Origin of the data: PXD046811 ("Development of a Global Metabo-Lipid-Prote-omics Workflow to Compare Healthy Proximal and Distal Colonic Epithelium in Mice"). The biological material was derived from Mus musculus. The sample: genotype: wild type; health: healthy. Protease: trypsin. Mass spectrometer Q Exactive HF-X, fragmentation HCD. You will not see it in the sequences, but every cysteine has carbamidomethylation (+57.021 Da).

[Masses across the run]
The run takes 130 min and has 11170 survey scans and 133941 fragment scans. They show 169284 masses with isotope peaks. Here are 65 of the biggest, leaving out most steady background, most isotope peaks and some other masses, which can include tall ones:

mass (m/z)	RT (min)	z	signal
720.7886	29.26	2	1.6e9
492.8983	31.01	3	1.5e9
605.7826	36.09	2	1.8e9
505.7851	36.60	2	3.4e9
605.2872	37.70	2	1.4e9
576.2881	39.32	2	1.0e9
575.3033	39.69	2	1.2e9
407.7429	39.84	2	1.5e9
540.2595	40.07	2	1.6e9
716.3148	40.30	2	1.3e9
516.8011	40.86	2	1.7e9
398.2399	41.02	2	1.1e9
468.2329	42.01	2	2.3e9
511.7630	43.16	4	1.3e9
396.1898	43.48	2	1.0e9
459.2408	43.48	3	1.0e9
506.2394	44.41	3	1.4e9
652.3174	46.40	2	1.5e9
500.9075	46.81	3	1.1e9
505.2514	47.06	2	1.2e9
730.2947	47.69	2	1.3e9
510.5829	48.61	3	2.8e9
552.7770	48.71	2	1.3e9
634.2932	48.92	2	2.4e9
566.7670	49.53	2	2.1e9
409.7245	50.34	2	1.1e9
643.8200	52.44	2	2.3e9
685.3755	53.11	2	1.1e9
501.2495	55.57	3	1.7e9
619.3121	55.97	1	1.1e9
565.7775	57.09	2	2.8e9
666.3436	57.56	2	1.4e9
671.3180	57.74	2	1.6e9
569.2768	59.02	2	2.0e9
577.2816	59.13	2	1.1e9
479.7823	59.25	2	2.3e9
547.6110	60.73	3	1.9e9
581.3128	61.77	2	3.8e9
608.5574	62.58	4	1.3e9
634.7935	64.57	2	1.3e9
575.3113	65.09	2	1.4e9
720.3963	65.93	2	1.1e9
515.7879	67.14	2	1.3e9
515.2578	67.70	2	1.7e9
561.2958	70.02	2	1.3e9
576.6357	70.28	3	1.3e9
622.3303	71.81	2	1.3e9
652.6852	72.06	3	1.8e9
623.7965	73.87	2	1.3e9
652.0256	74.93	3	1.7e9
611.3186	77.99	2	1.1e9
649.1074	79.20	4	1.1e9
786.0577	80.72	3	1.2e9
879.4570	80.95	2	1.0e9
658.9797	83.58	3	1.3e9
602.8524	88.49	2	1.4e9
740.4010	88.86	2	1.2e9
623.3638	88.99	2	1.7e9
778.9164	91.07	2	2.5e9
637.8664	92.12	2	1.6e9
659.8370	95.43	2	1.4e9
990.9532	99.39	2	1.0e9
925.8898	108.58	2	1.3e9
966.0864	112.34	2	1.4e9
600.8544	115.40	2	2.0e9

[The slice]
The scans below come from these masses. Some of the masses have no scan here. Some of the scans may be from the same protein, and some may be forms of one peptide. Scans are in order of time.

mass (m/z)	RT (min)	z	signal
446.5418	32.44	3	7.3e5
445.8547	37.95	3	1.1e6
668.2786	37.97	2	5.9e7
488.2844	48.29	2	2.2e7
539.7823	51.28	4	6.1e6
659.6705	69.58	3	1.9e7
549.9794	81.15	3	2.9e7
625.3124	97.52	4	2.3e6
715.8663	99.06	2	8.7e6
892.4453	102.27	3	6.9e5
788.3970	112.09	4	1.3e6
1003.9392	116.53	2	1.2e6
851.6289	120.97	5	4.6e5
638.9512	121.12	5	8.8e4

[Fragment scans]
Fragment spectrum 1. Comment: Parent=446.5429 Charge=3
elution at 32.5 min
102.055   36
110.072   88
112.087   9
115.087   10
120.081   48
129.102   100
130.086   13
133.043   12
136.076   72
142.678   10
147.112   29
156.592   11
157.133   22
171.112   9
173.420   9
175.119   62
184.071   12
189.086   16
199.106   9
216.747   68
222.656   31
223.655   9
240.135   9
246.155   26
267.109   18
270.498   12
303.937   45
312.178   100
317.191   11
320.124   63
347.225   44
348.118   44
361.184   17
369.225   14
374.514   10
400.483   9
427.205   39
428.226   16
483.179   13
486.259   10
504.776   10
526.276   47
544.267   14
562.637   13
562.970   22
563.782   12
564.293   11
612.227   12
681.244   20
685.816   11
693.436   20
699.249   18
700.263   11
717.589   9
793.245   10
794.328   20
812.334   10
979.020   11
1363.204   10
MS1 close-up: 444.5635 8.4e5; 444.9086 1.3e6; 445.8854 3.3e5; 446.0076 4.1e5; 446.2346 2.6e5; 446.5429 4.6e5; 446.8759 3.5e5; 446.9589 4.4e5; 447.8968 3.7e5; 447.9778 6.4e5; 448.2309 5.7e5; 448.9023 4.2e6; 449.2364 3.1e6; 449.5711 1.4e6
Annotation: y2 (312.178) | H immonium (110.072) | y1 (175.119) | y4 (526.276) | y3 (427.205) | E immonium (102.055) | b7-H2O (794.328) | b6-H2O (681.244) | b6 (699.249) | a2 (189.086) | y7++ (428.226) | b4 (483.179) | b5 (612.227) | y2++ (156.592) | b7 (812.334) | y9+++ (374.514) | R-NH3 immonium (112.087)
Top candidate: DTHEESLVDHR, 99%
Source protein: Protein prune homolog 2 (Prune2, Q52KR3)

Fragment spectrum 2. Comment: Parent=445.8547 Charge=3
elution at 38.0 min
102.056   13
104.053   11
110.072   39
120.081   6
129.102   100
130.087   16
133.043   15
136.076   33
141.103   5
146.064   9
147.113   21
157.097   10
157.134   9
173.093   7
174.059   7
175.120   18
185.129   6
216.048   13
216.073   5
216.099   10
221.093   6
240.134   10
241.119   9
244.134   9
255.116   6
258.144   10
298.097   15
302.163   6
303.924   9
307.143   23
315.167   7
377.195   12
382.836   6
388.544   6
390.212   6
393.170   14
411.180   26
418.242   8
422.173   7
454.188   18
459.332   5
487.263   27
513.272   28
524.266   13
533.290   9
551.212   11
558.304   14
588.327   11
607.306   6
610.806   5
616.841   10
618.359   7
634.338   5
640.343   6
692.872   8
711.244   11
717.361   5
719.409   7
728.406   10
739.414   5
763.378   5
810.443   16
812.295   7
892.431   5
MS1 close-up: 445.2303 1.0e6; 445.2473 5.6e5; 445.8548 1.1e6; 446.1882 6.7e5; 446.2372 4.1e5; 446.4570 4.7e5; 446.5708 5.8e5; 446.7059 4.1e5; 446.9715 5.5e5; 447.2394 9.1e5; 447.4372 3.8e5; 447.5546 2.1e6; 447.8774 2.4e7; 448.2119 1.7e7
Annotation: y1-H2O (129.102) | H immonium (110.072) | b3 (411.180) | y2 (307.143) | y1 (147.113) | y7-H2O++ (454.188) | y1-NH3 (130.087) | b2 (298.097) | C(cam) immonium (133.043) | b6++ (393.170) | b4 (524.266) | E immonium (102.056) | y4 (551.212) | y5 (711.244) | y6 (812.295) | y3 (422.173) | b5-H2O (607.306)
Top candidate: HCLLTCEDCK, 99%
Source protein: OCIA domain-containing protein 2 (Ociad2, Q9D8W7)

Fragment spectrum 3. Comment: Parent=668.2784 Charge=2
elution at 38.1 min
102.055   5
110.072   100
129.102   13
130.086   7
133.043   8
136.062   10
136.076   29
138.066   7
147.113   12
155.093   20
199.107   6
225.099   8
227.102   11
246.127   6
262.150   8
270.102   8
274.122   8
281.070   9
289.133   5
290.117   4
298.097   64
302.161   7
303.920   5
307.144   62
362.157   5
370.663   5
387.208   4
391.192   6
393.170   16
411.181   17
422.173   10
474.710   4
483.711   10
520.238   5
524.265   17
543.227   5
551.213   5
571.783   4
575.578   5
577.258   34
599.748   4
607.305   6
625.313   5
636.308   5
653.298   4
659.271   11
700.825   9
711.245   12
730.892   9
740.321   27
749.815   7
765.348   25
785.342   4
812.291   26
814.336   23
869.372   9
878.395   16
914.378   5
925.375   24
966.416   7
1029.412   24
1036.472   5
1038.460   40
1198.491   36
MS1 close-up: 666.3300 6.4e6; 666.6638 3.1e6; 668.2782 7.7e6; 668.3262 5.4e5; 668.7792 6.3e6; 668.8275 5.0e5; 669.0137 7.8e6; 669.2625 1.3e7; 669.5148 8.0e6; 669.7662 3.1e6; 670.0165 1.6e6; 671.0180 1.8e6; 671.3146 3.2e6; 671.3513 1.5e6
The same neutral mass as scan 2, in a different charge state and at about the same time. The peaks in common include that scan's b3, b4, y1, y2, y3, y4, y5 and y6.
Annotation: H immonium (110.072) | b2 (298.097) | y2 (307.144) | y8 (1038.460) | y9 (1198.491) | y6 (812.291) | y7 (925.375) | b8 (1029.412) | b4 (524.265) | b3 (411.181) | y1-H2O (129.102) | y5 (711.245) | y1 (147.113) | parent-H2O++ (659.271) | y3 (422.173) | a2 (270.102) | C(cam) immonium (133.043) | int(CL) (274.122) | y1-NH3 (130.086) | int(CL-CO) (246.127) | b5-H2O (607.305) | y4 (551.213) | b5 (625.313) | b7 (914.378) | y2-H2O (289.133) | E immonium (102.055) | y2-NH3 (290.117) | int(CLL) (387.208) | y9++ (599.748) | b6 (785.342)
Top candidate: HCLLTCEDCK, 99%
Source protein: OCIA domain-containing protein 2 (Ociad2, Q9D8W7)

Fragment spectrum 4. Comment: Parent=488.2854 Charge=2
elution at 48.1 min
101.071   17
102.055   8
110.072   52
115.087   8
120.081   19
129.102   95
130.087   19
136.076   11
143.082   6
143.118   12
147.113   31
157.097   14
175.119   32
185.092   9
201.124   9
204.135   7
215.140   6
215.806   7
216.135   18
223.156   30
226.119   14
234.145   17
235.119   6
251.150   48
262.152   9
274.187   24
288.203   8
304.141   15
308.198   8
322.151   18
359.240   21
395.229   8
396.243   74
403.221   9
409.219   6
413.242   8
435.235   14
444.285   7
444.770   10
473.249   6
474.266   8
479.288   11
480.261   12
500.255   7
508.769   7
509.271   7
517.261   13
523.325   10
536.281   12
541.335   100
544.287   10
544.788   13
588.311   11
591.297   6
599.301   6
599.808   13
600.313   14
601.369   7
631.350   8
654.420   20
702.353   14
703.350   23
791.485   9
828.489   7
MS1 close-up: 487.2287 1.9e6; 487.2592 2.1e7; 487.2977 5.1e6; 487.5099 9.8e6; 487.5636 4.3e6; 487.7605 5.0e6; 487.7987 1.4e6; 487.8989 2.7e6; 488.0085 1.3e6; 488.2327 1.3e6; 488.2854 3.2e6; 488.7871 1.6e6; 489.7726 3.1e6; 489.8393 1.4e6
Annotation: y5 (541.335) | y1-H2O (129.102) | y7++ (396.243) | H immonium (110.072) | int(HL) (251.150) | y1 (147.113) | int(HL-CO) (223.156) | y6 (654.420) | y1-NH3 (130.087) | y2-H2O (216.135) | b3 (322.151) | y2 (234.145) | b3-H2O (304.141) | a2 (157.097) | b4 (435.235) | y8++ (444.770) | y5-H2O (523.325) | b2 (185.092) | y7 (791.485) | int(LS) (201.124) | int(PPLS) (395.229) | int(LPP) (308.198) | y4 (444.285) | int(PH) (235.119)
Top candidate: SPHLPPLSK, 99%
Source protein: OCIA domain-containing protein 2 (Ociad2, Q9D8W7)
Likely interfering peptide: SKVSDLTQAANKNNDALR, 4+, precursor 487.01. Ions: y1 (175.119) | y2 (288.203) | y3 (359.240) | y4 (474.266) | b5 (517.261) | y5 (588.311) | y6 (702.353)

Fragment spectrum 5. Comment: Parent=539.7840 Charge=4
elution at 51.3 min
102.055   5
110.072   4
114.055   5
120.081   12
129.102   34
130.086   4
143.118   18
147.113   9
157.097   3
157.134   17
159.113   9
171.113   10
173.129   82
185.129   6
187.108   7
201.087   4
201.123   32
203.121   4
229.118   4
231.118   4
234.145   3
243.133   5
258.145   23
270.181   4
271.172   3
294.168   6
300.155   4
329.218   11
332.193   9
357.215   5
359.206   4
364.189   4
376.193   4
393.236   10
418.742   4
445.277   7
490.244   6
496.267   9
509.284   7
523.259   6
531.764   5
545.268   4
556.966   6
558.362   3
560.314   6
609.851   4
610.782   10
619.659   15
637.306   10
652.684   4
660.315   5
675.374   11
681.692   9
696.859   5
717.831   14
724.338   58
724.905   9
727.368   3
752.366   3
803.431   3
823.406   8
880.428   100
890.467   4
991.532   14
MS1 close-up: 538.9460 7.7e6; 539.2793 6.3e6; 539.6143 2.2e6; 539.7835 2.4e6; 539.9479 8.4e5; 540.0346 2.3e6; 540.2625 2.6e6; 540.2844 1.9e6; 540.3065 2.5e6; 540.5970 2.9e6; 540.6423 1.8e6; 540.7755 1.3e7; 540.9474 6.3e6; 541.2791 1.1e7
Annotation: y1-H2O (129.102) | y17+++ (619.659) | y3-H2O (329.218) | y1 (147.113) | y19+++ (681.692) | y15+++ (556.966) | E immonium (102.055) | b1 (114.055) | H immonium (110.072) | b3 (300.155) | y18+++ (652.684) | y1-NH3 (130.086) | b2 (201.087) | y2 (234.145) | y5++ (271.172)
Top candidate: [+42.0106]-ASVSTHGNQEKSPHLPPLSK, 90%
Source protein: OCIA domain-containing protein 2 (Ociad2, Q9D8W7)
Likely interfering peptide: RHVFGESDELIGQK, 3+, precursor 538.95. Ions: b2 (294.168) | y3 (332.193) | b3 (393.236) | y4 (445.277) | y5 (558.362)

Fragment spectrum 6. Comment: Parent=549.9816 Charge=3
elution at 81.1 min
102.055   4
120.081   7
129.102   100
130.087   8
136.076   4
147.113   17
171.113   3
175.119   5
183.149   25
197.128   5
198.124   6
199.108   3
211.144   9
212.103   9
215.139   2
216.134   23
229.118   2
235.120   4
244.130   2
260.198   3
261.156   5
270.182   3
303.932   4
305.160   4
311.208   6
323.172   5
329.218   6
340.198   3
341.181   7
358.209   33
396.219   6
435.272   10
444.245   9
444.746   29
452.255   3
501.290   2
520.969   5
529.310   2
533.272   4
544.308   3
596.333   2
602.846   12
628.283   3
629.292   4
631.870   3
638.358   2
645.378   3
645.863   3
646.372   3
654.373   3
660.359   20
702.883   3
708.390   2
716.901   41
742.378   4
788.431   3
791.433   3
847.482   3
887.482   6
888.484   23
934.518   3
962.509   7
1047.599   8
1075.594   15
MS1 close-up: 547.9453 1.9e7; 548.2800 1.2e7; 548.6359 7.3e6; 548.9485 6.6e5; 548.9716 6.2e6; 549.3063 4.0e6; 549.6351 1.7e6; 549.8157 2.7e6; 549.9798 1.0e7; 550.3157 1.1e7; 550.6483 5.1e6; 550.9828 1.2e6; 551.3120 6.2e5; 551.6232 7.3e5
Annotation: y1-H2O (129.102) | y12++ (716.901) | y3 (358.209) | b2 (216.134) | y11++ (660.359) | y1 (147.113) | y10++ (602.846) | b4 (444.245) | y1-NH3 (130.087) | y3-NH3 (341.181) | F immonium (120.081) | b3-H2O (311.208) | b3 (329.218) | b2-H2O (198.124) | y13+++ (520.969) | y2 (261.156) | y3-H2O (340.198) | y7 (788.431) | b2-NH3 (199.108) | y5 (544.308) | b11++ (645.863) | b10++ (596.333) | y2-NH3 (244.130) | y12-NH3++ (708.390) | y9++ (529.310)
Top candidate: SKLDFLRPFSVPNK, 99%
Source protein: Proteasome subunit beta type-7 (Psmb7, P70195)

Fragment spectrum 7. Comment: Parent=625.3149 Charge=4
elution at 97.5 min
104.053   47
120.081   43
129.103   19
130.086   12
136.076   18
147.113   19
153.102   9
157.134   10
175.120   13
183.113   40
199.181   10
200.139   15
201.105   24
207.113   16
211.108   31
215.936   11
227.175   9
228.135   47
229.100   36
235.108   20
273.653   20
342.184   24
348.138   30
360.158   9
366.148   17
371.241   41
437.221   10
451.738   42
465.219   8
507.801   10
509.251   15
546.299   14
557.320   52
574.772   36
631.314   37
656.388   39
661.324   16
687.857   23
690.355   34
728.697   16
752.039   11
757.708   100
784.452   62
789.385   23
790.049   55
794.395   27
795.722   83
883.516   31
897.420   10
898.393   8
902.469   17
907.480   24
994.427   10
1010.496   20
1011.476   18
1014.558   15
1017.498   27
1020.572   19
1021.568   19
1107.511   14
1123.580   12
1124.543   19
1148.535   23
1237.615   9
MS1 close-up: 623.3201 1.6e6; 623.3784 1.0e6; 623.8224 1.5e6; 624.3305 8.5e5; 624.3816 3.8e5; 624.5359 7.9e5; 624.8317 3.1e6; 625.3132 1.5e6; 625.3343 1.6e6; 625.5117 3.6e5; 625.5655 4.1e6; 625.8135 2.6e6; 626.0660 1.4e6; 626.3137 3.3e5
Annotation: y18+++ (757.708) | y19+++ (795.722) | M immonium (104.053) | b2 (228.135) | F immonium (120.081) | y7++ (451.738) | y10++ (631.314) | y9++ (574.772) | y16+++ (690.355) | b2-NH3 (211.108) | y8 (1017.498) | y11++ (687.857) | y6 (789.385) | y9 (1148.535) | y4++ (273.653) | y1 (147.113) | y1-H2O (129.103) | b9 (1124.543) | Y immonium (136.076) | y7 (902.469) | y17+++ (728.697) | y5 (661.324) | y8++ (509.251) | a2 (200.139) | y4 (546.299) | b9-NH3 (1107.511) | y1-NH3 (130.086) | int(LL-CO) (199.181) | b8-NH3 (994.427) | int(LL) (227.175) | int(LMD) (360.158) | b10 (1237.615)
Top candidate: LNSDFDRYLLLMDLQDRNEK, 99%
Source protein: NADP-dependent malic enzyme (Me1, P06801)
Likely interfering peptide: FSMVQVWPVR, 2+, precursor 624.83. Ions: y1 (175.120) | b2 (235.108) | b3 (366.148) | y3 (371.241) | b4 (465.219) | y4 (557.320) | y5 (656.388) | y6 (784.452) | y7 (883.516) | y8 (1014.558)

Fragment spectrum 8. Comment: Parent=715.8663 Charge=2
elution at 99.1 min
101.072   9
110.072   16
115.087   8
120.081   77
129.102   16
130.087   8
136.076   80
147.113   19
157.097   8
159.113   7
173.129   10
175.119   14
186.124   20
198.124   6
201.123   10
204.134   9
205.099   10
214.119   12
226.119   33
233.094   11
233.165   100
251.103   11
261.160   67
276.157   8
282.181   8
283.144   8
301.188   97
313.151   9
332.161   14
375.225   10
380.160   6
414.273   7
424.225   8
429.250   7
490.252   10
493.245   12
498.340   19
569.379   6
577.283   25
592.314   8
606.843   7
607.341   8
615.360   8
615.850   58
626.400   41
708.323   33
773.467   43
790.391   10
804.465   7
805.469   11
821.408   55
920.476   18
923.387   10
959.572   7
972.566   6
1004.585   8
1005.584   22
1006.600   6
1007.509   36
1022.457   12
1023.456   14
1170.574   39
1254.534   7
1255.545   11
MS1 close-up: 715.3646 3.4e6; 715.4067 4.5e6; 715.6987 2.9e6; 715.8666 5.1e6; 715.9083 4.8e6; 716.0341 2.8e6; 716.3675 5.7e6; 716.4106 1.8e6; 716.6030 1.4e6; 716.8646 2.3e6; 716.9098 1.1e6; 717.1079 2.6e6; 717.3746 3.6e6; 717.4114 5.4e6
Annotation: a2 (233.165) | Y immonium (136.076) | F immonium (120.081) | b2 (261.160) | y7 (821.408) | y10 (1170.574) | y9 (1007.509) | y6 (708.323) | y5 (577.283) | y1 (147.113) | y8 (920.476) | y1-H2O (129.102) | b4-H2O (493.245) | int(YS-H2O) (233.094) | int(YS) (251.103) | y3 (375.225) | y4 (490.252) | y2 (276.157) | b3 (424.225) | b5-H2O (592.314) | y1-NH3 (130.087)
Top candidate: LFYSVLMSDVEK, 99%
Source protein: NADP-dependent malic enzyme (Me1, P06801)
Likely interfering peptide: NVVGDHADDVYSVFGAPILR, 3+, precursor 715.37. Ions: y1 (175.119) | b2 (214.119) | y4 (498.340) | y5 (569.379) | y6 (626.400) | y7 (773.467) | b9 (923.387) | y9 (959.572) | b10 (1022.457)

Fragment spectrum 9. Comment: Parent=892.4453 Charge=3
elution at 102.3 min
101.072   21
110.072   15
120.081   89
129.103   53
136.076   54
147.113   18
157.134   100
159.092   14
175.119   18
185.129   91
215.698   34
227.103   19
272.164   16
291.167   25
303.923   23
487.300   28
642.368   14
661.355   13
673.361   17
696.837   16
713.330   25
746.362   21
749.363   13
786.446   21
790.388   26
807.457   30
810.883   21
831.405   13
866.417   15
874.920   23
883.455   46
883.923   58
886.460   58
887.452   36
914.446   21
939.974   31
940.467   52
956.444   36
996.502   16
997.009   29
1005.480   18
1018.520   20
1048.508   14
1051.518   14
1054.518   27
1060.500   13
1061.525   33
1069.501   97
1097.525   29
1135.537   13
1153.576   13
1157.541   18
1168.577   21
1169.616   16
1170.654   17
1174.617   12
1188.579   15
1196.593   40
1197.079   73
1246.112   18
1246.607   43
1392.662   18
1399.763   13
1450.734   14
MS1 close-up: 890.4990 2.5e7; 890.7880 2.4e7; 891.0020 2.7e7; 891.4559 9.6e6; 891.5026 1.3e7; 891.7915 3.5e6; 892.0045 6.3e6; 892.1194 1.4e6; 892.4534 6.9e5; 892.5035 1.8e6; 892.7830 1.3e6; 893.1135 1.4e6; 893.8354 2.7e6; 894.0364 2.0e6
Annotation: a2 (157.134) | b2 (185.129) | parent-H2O+++ (886.460) | Y immonium (136.076) | y21++ isotope (1246.607) | y20++ (1196.593) | y15++ (939.974) | y16++ isotope (997.009) | y4 (487.300) | y13++ (790.388) | y14-NH3++ (874.920) | y7 (786.446) | Q immonium (101.072) | y1 (175.119) | y21++ (1246.112) | y6 (673.361) | y16++ (996.502) | W immonium (159.092) | y12 (1450.734)
Top candidate: AIVGNNDLLWEDYEEKLADQALR, 90%
Source protein: Bridging integrator 2 (Bin2, D3Z6Q9)

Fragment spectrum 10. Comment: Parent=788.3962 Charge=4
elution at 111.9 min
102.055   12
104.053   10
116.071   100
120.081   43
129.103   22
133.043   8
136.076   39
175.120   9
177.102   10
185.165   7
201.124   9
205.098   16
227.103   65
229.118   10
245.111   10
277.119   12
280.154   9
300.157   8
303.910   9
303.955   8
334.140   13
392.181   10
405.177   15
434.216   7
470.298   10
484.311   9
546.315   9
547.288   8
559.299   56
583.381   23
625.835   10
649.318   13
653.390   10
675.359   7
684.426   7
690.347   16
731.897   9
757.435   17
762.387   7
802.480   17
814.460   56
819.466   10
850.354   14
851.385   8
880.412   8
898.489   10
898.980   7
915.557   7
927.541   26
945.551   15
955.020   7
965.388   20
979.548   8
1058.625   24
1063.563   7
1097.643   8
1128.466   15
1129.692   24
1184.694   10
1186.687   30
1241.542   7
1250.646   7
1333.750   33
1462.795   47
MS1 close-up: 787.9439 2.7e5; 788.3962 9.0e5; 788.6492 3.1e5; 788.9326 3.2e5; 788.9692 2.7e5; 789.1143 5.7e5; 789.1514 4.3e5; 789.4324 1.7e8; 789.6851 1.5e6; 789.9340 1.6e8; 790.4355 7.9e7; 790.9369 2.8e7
Annotation: y4 (559.299) | Y immonium (136.076) | y7 (965.388) | y5 (690.347) | y8 (1128.466) | y6 (850.354) | E immonium (102.055) | b15++ (898.489) | M immonium (104.053) | int(LYD) (392.181) | int(KDLL) (470.298) | y4++ (280.154) | y1 (175.120) | b4++ (300.157) | b9-NH3++ (547.288) | C(cam) immonium (133.043) | b16++ (955.020) | y9 (1241.542)
Top candidate: QQWRPVLMAVTEKDLLLYDCMPWTR picked at isotope +1, 70%; or QQ[+0.9840]WRPVLMAVTEKDLLLYDCMPWTR, 5%
Source protein: Beta-2-syntrophin (Sntb2, Q61235), if the peptide is right

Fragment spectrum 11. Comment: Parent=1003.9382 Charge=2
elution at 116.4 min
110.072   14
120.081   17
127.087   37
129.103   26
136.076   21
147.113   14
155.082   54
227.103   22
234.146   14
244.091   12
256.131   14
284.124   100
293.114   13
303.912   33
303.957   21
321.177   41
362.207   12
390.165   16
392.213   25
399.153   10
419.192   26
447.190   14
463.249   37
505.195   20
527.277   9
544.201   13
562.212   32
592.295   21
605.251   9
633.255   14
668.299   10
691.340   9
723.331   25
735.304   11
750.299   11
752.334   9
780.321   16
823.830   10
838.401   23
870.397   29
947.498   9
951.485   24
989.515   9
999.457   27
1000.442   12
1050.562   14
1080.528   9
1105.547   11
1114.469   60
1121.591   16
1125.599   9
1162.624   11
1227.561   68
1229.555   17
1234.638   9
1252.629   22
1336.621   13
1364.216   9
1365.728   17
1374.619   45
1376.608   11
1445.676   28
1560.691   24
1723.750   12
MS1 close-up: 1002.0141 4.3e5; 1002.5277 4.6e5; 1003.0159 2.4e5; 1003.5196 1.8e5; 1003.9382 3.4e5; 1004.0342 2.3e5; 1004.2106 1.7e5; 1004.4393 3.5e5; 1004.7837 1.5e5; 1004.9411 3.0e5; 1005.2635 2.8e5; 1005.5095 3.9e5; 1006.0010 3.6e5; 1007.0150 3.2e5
Annotation: b3 (284.124) | y11 (1227.561) | y10 (1114.469) | b2 (155.082) | y12 (1374.619) | y3 (321.177) | a2 (127.087) | y5 (463.249) | b5 (562.212) | y8 (870.397) | y13 (1445.676) | y9 (999.457) | a4 (419.192) | y1-H2O (129.103) | y7 (723.331) | y4 (392.213) | y14 (1560.691) | int(PE) (227.103) | Y immonium (136.076) | y6 (592.295) | int(PEYD) (505.195) | F immonium (120.081) | b7 (780.321) | int(PEY) (390.165) | y2 (234.146) | b4 (447.190) | a3 (256.131) | y1 (147.113) | b6 (633.255) | b5-H2O (544.201) | int(EY) (293.114) | y15 (1723.750)
Top candidate: GPEYDAFLDEFMEAASSK, 99%
Source protein: NADP-dependent malic enzyme (Me1, P06801)

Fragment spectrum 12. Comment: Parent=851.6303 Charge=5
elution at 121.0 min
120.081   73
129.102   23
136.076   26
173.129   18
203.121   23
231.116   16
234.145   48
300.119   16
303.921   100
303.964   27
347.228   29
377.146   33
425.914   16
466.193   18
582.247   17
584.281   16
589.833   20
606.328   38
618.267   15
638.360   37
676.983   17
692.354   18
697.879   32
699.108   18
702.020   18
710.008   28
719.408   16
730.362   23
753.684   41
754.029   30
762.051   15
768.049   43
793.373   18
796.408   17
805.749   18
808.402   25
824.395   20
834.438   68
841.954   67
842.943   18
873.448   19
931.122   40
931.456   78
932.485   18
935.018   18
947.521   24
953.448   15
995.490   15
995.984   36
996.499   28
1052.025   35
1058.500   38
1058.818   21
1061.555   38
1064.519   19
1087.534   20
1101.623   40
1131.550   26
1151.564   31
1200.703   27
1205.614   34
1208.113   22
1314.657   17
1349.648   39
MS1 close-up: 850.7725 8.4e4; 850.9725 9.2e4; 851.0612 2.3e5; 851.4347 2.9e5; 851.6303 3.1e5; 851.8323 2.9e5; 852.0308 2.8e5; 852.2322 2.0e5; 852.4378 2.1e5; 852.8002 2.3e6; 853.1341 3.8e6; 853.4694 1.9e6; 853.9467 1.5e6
Annotation: b25+++ isotope (931.456) | F immonium (120.081) | y7 (834.438) | y2 (234.145) | b21+++ (768.049) | b25+++ (931.122) | y5 (606.328) | y9 (1061.555) | y19-H2O++ (995.984) | b18++ (1052.025) | y11 (1205.614) | int(FND) (377.146) | b21++ (1151.564) | y3 (347.228) | y19-NH3++ (996.499) | y8 (947.521) | y1-H2O (129.102) | b22++ (1208.113) | b19++ (1087.534) | b22+++ (805.749) | y6 (719.408) | b17++ (995.490)
Top candidate: FRPDMEEEEAKKLVSEAIAAGIFNDLGSGSNIDLCVISK picked at isotope +1, 85%
Source protein: Proteasome subunit beta type-7 (Psmb7, P70195)

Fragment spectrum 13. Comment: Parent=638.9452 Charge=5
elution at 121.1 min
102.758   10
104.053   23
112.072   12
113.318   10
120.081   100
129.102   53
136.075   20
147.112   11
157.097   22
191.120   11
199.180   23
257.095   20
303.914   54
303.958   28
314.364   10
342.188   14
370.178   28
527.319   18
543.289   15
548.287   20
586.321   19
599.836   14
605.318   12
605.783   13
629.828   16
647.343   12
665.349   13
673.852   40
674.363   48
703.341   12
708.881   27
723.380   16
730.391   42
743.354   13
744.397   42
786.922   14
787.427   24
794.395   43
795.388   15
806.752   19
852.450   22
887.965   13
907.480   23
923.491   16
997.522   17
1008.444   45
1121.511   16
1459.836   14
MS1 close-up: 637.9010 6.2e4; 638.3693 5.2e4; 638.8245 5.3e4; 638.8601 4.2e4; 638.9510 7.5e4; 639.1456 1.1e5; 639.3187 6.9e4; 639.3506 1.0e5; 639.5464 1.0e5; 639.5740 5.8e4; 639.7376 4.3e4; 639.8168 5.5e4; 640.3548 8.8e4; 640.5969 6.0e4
Annotation: F immonium (120.081) | y1-H2O (129.102) | y12++ (730.391) | b15++ (744.397) | y11++ (673.852) | b14++ (708.881) | M immonium (104.053) | y14++ (852.450) | int(VG) (157.097) | y5 (586.321) | y22+++ (806.752) | b5 (527.319) | y6 (723.380) | y10-NH3++ (629.828) | y16++ (923.491) | b11++ (543.289) | b12++ (599.836) | y15++ (887.965) | y11-NH3++ (665.349) | y1 (147.112)
Top candidate: KVEAVFVGT[-18.0106]GDLFAAMLLAWTHKHPDNLK, 20%; or KVEAVFVGTGD[-18.0106]LFAAMLLAWTHKHPDNLK, 15%
Source protein: Pyridoxal kinase (Pdxk, Q8K183), if the peptide is right

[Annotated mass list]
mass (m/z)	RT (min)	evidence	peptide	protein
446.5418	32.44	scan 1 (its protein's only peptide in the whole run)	DTHEESLVDHR	Prune2 (rests on one peptide)
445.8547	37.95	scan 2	HCLLTCEDCK	Ociad2
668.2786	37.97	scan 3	HCLLTCEDCK	Ociad2
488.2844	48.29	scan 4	SPHLPPLSK	Ociad2
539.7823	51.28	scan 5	[+42.0106]-ASVSTHGNQEKSPHLPPLSK	Ociad2
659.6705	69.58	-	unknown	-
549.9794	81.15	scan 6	SKLDFLRPFSVPNK	Psmb7
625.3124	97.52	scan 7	LNSDFDRYLLLMDLQDRNEK	Me1
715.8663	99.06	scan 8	LFYSVLMSDVEK	Me1
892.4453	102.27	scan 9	AIVGNNDLLWEDYEEKLADQALR	Bin2
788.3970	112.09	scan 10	QQWRPVLMAVTEKDLLLYDCMPWTR picked at isotope +1 (uncertain)	Sntb2, if the peptide is right
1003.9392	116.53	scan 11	GPEYDAFLDEFMEAASSK	Me1
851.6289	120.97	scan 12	FRPDMEEEEAKKLVSEAIAAGIFNDLGSGSNIDLCVISK picked at isotope +1	Psmb7
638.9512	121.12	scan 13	KVEAVFVGT[-18.0106]GDLFAAMLLAWTHKHPDNLK (only a guess)	Pdxk, if the peptide is right

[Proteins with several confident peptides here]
- Scans 2, 3, 4 and 5: 3 peptides of OCIA domain-containing protein 2 (Ociad2, Q9D8W7). These scans cover residues 2-21 and 129-138 of its 154 residues.
- Scans 6 and 12: 2 peptides of Proteasome subunit beta type-7 (Psmb7, P70195). These scans cover residues 185-237 of its 277 residues.
- Scans 7, 8 and 11: 3 peptides of NADP-dependent malic enzyme (Me1, P06801). These scans cover residues 65-96 and 218-235 of its 572 residues.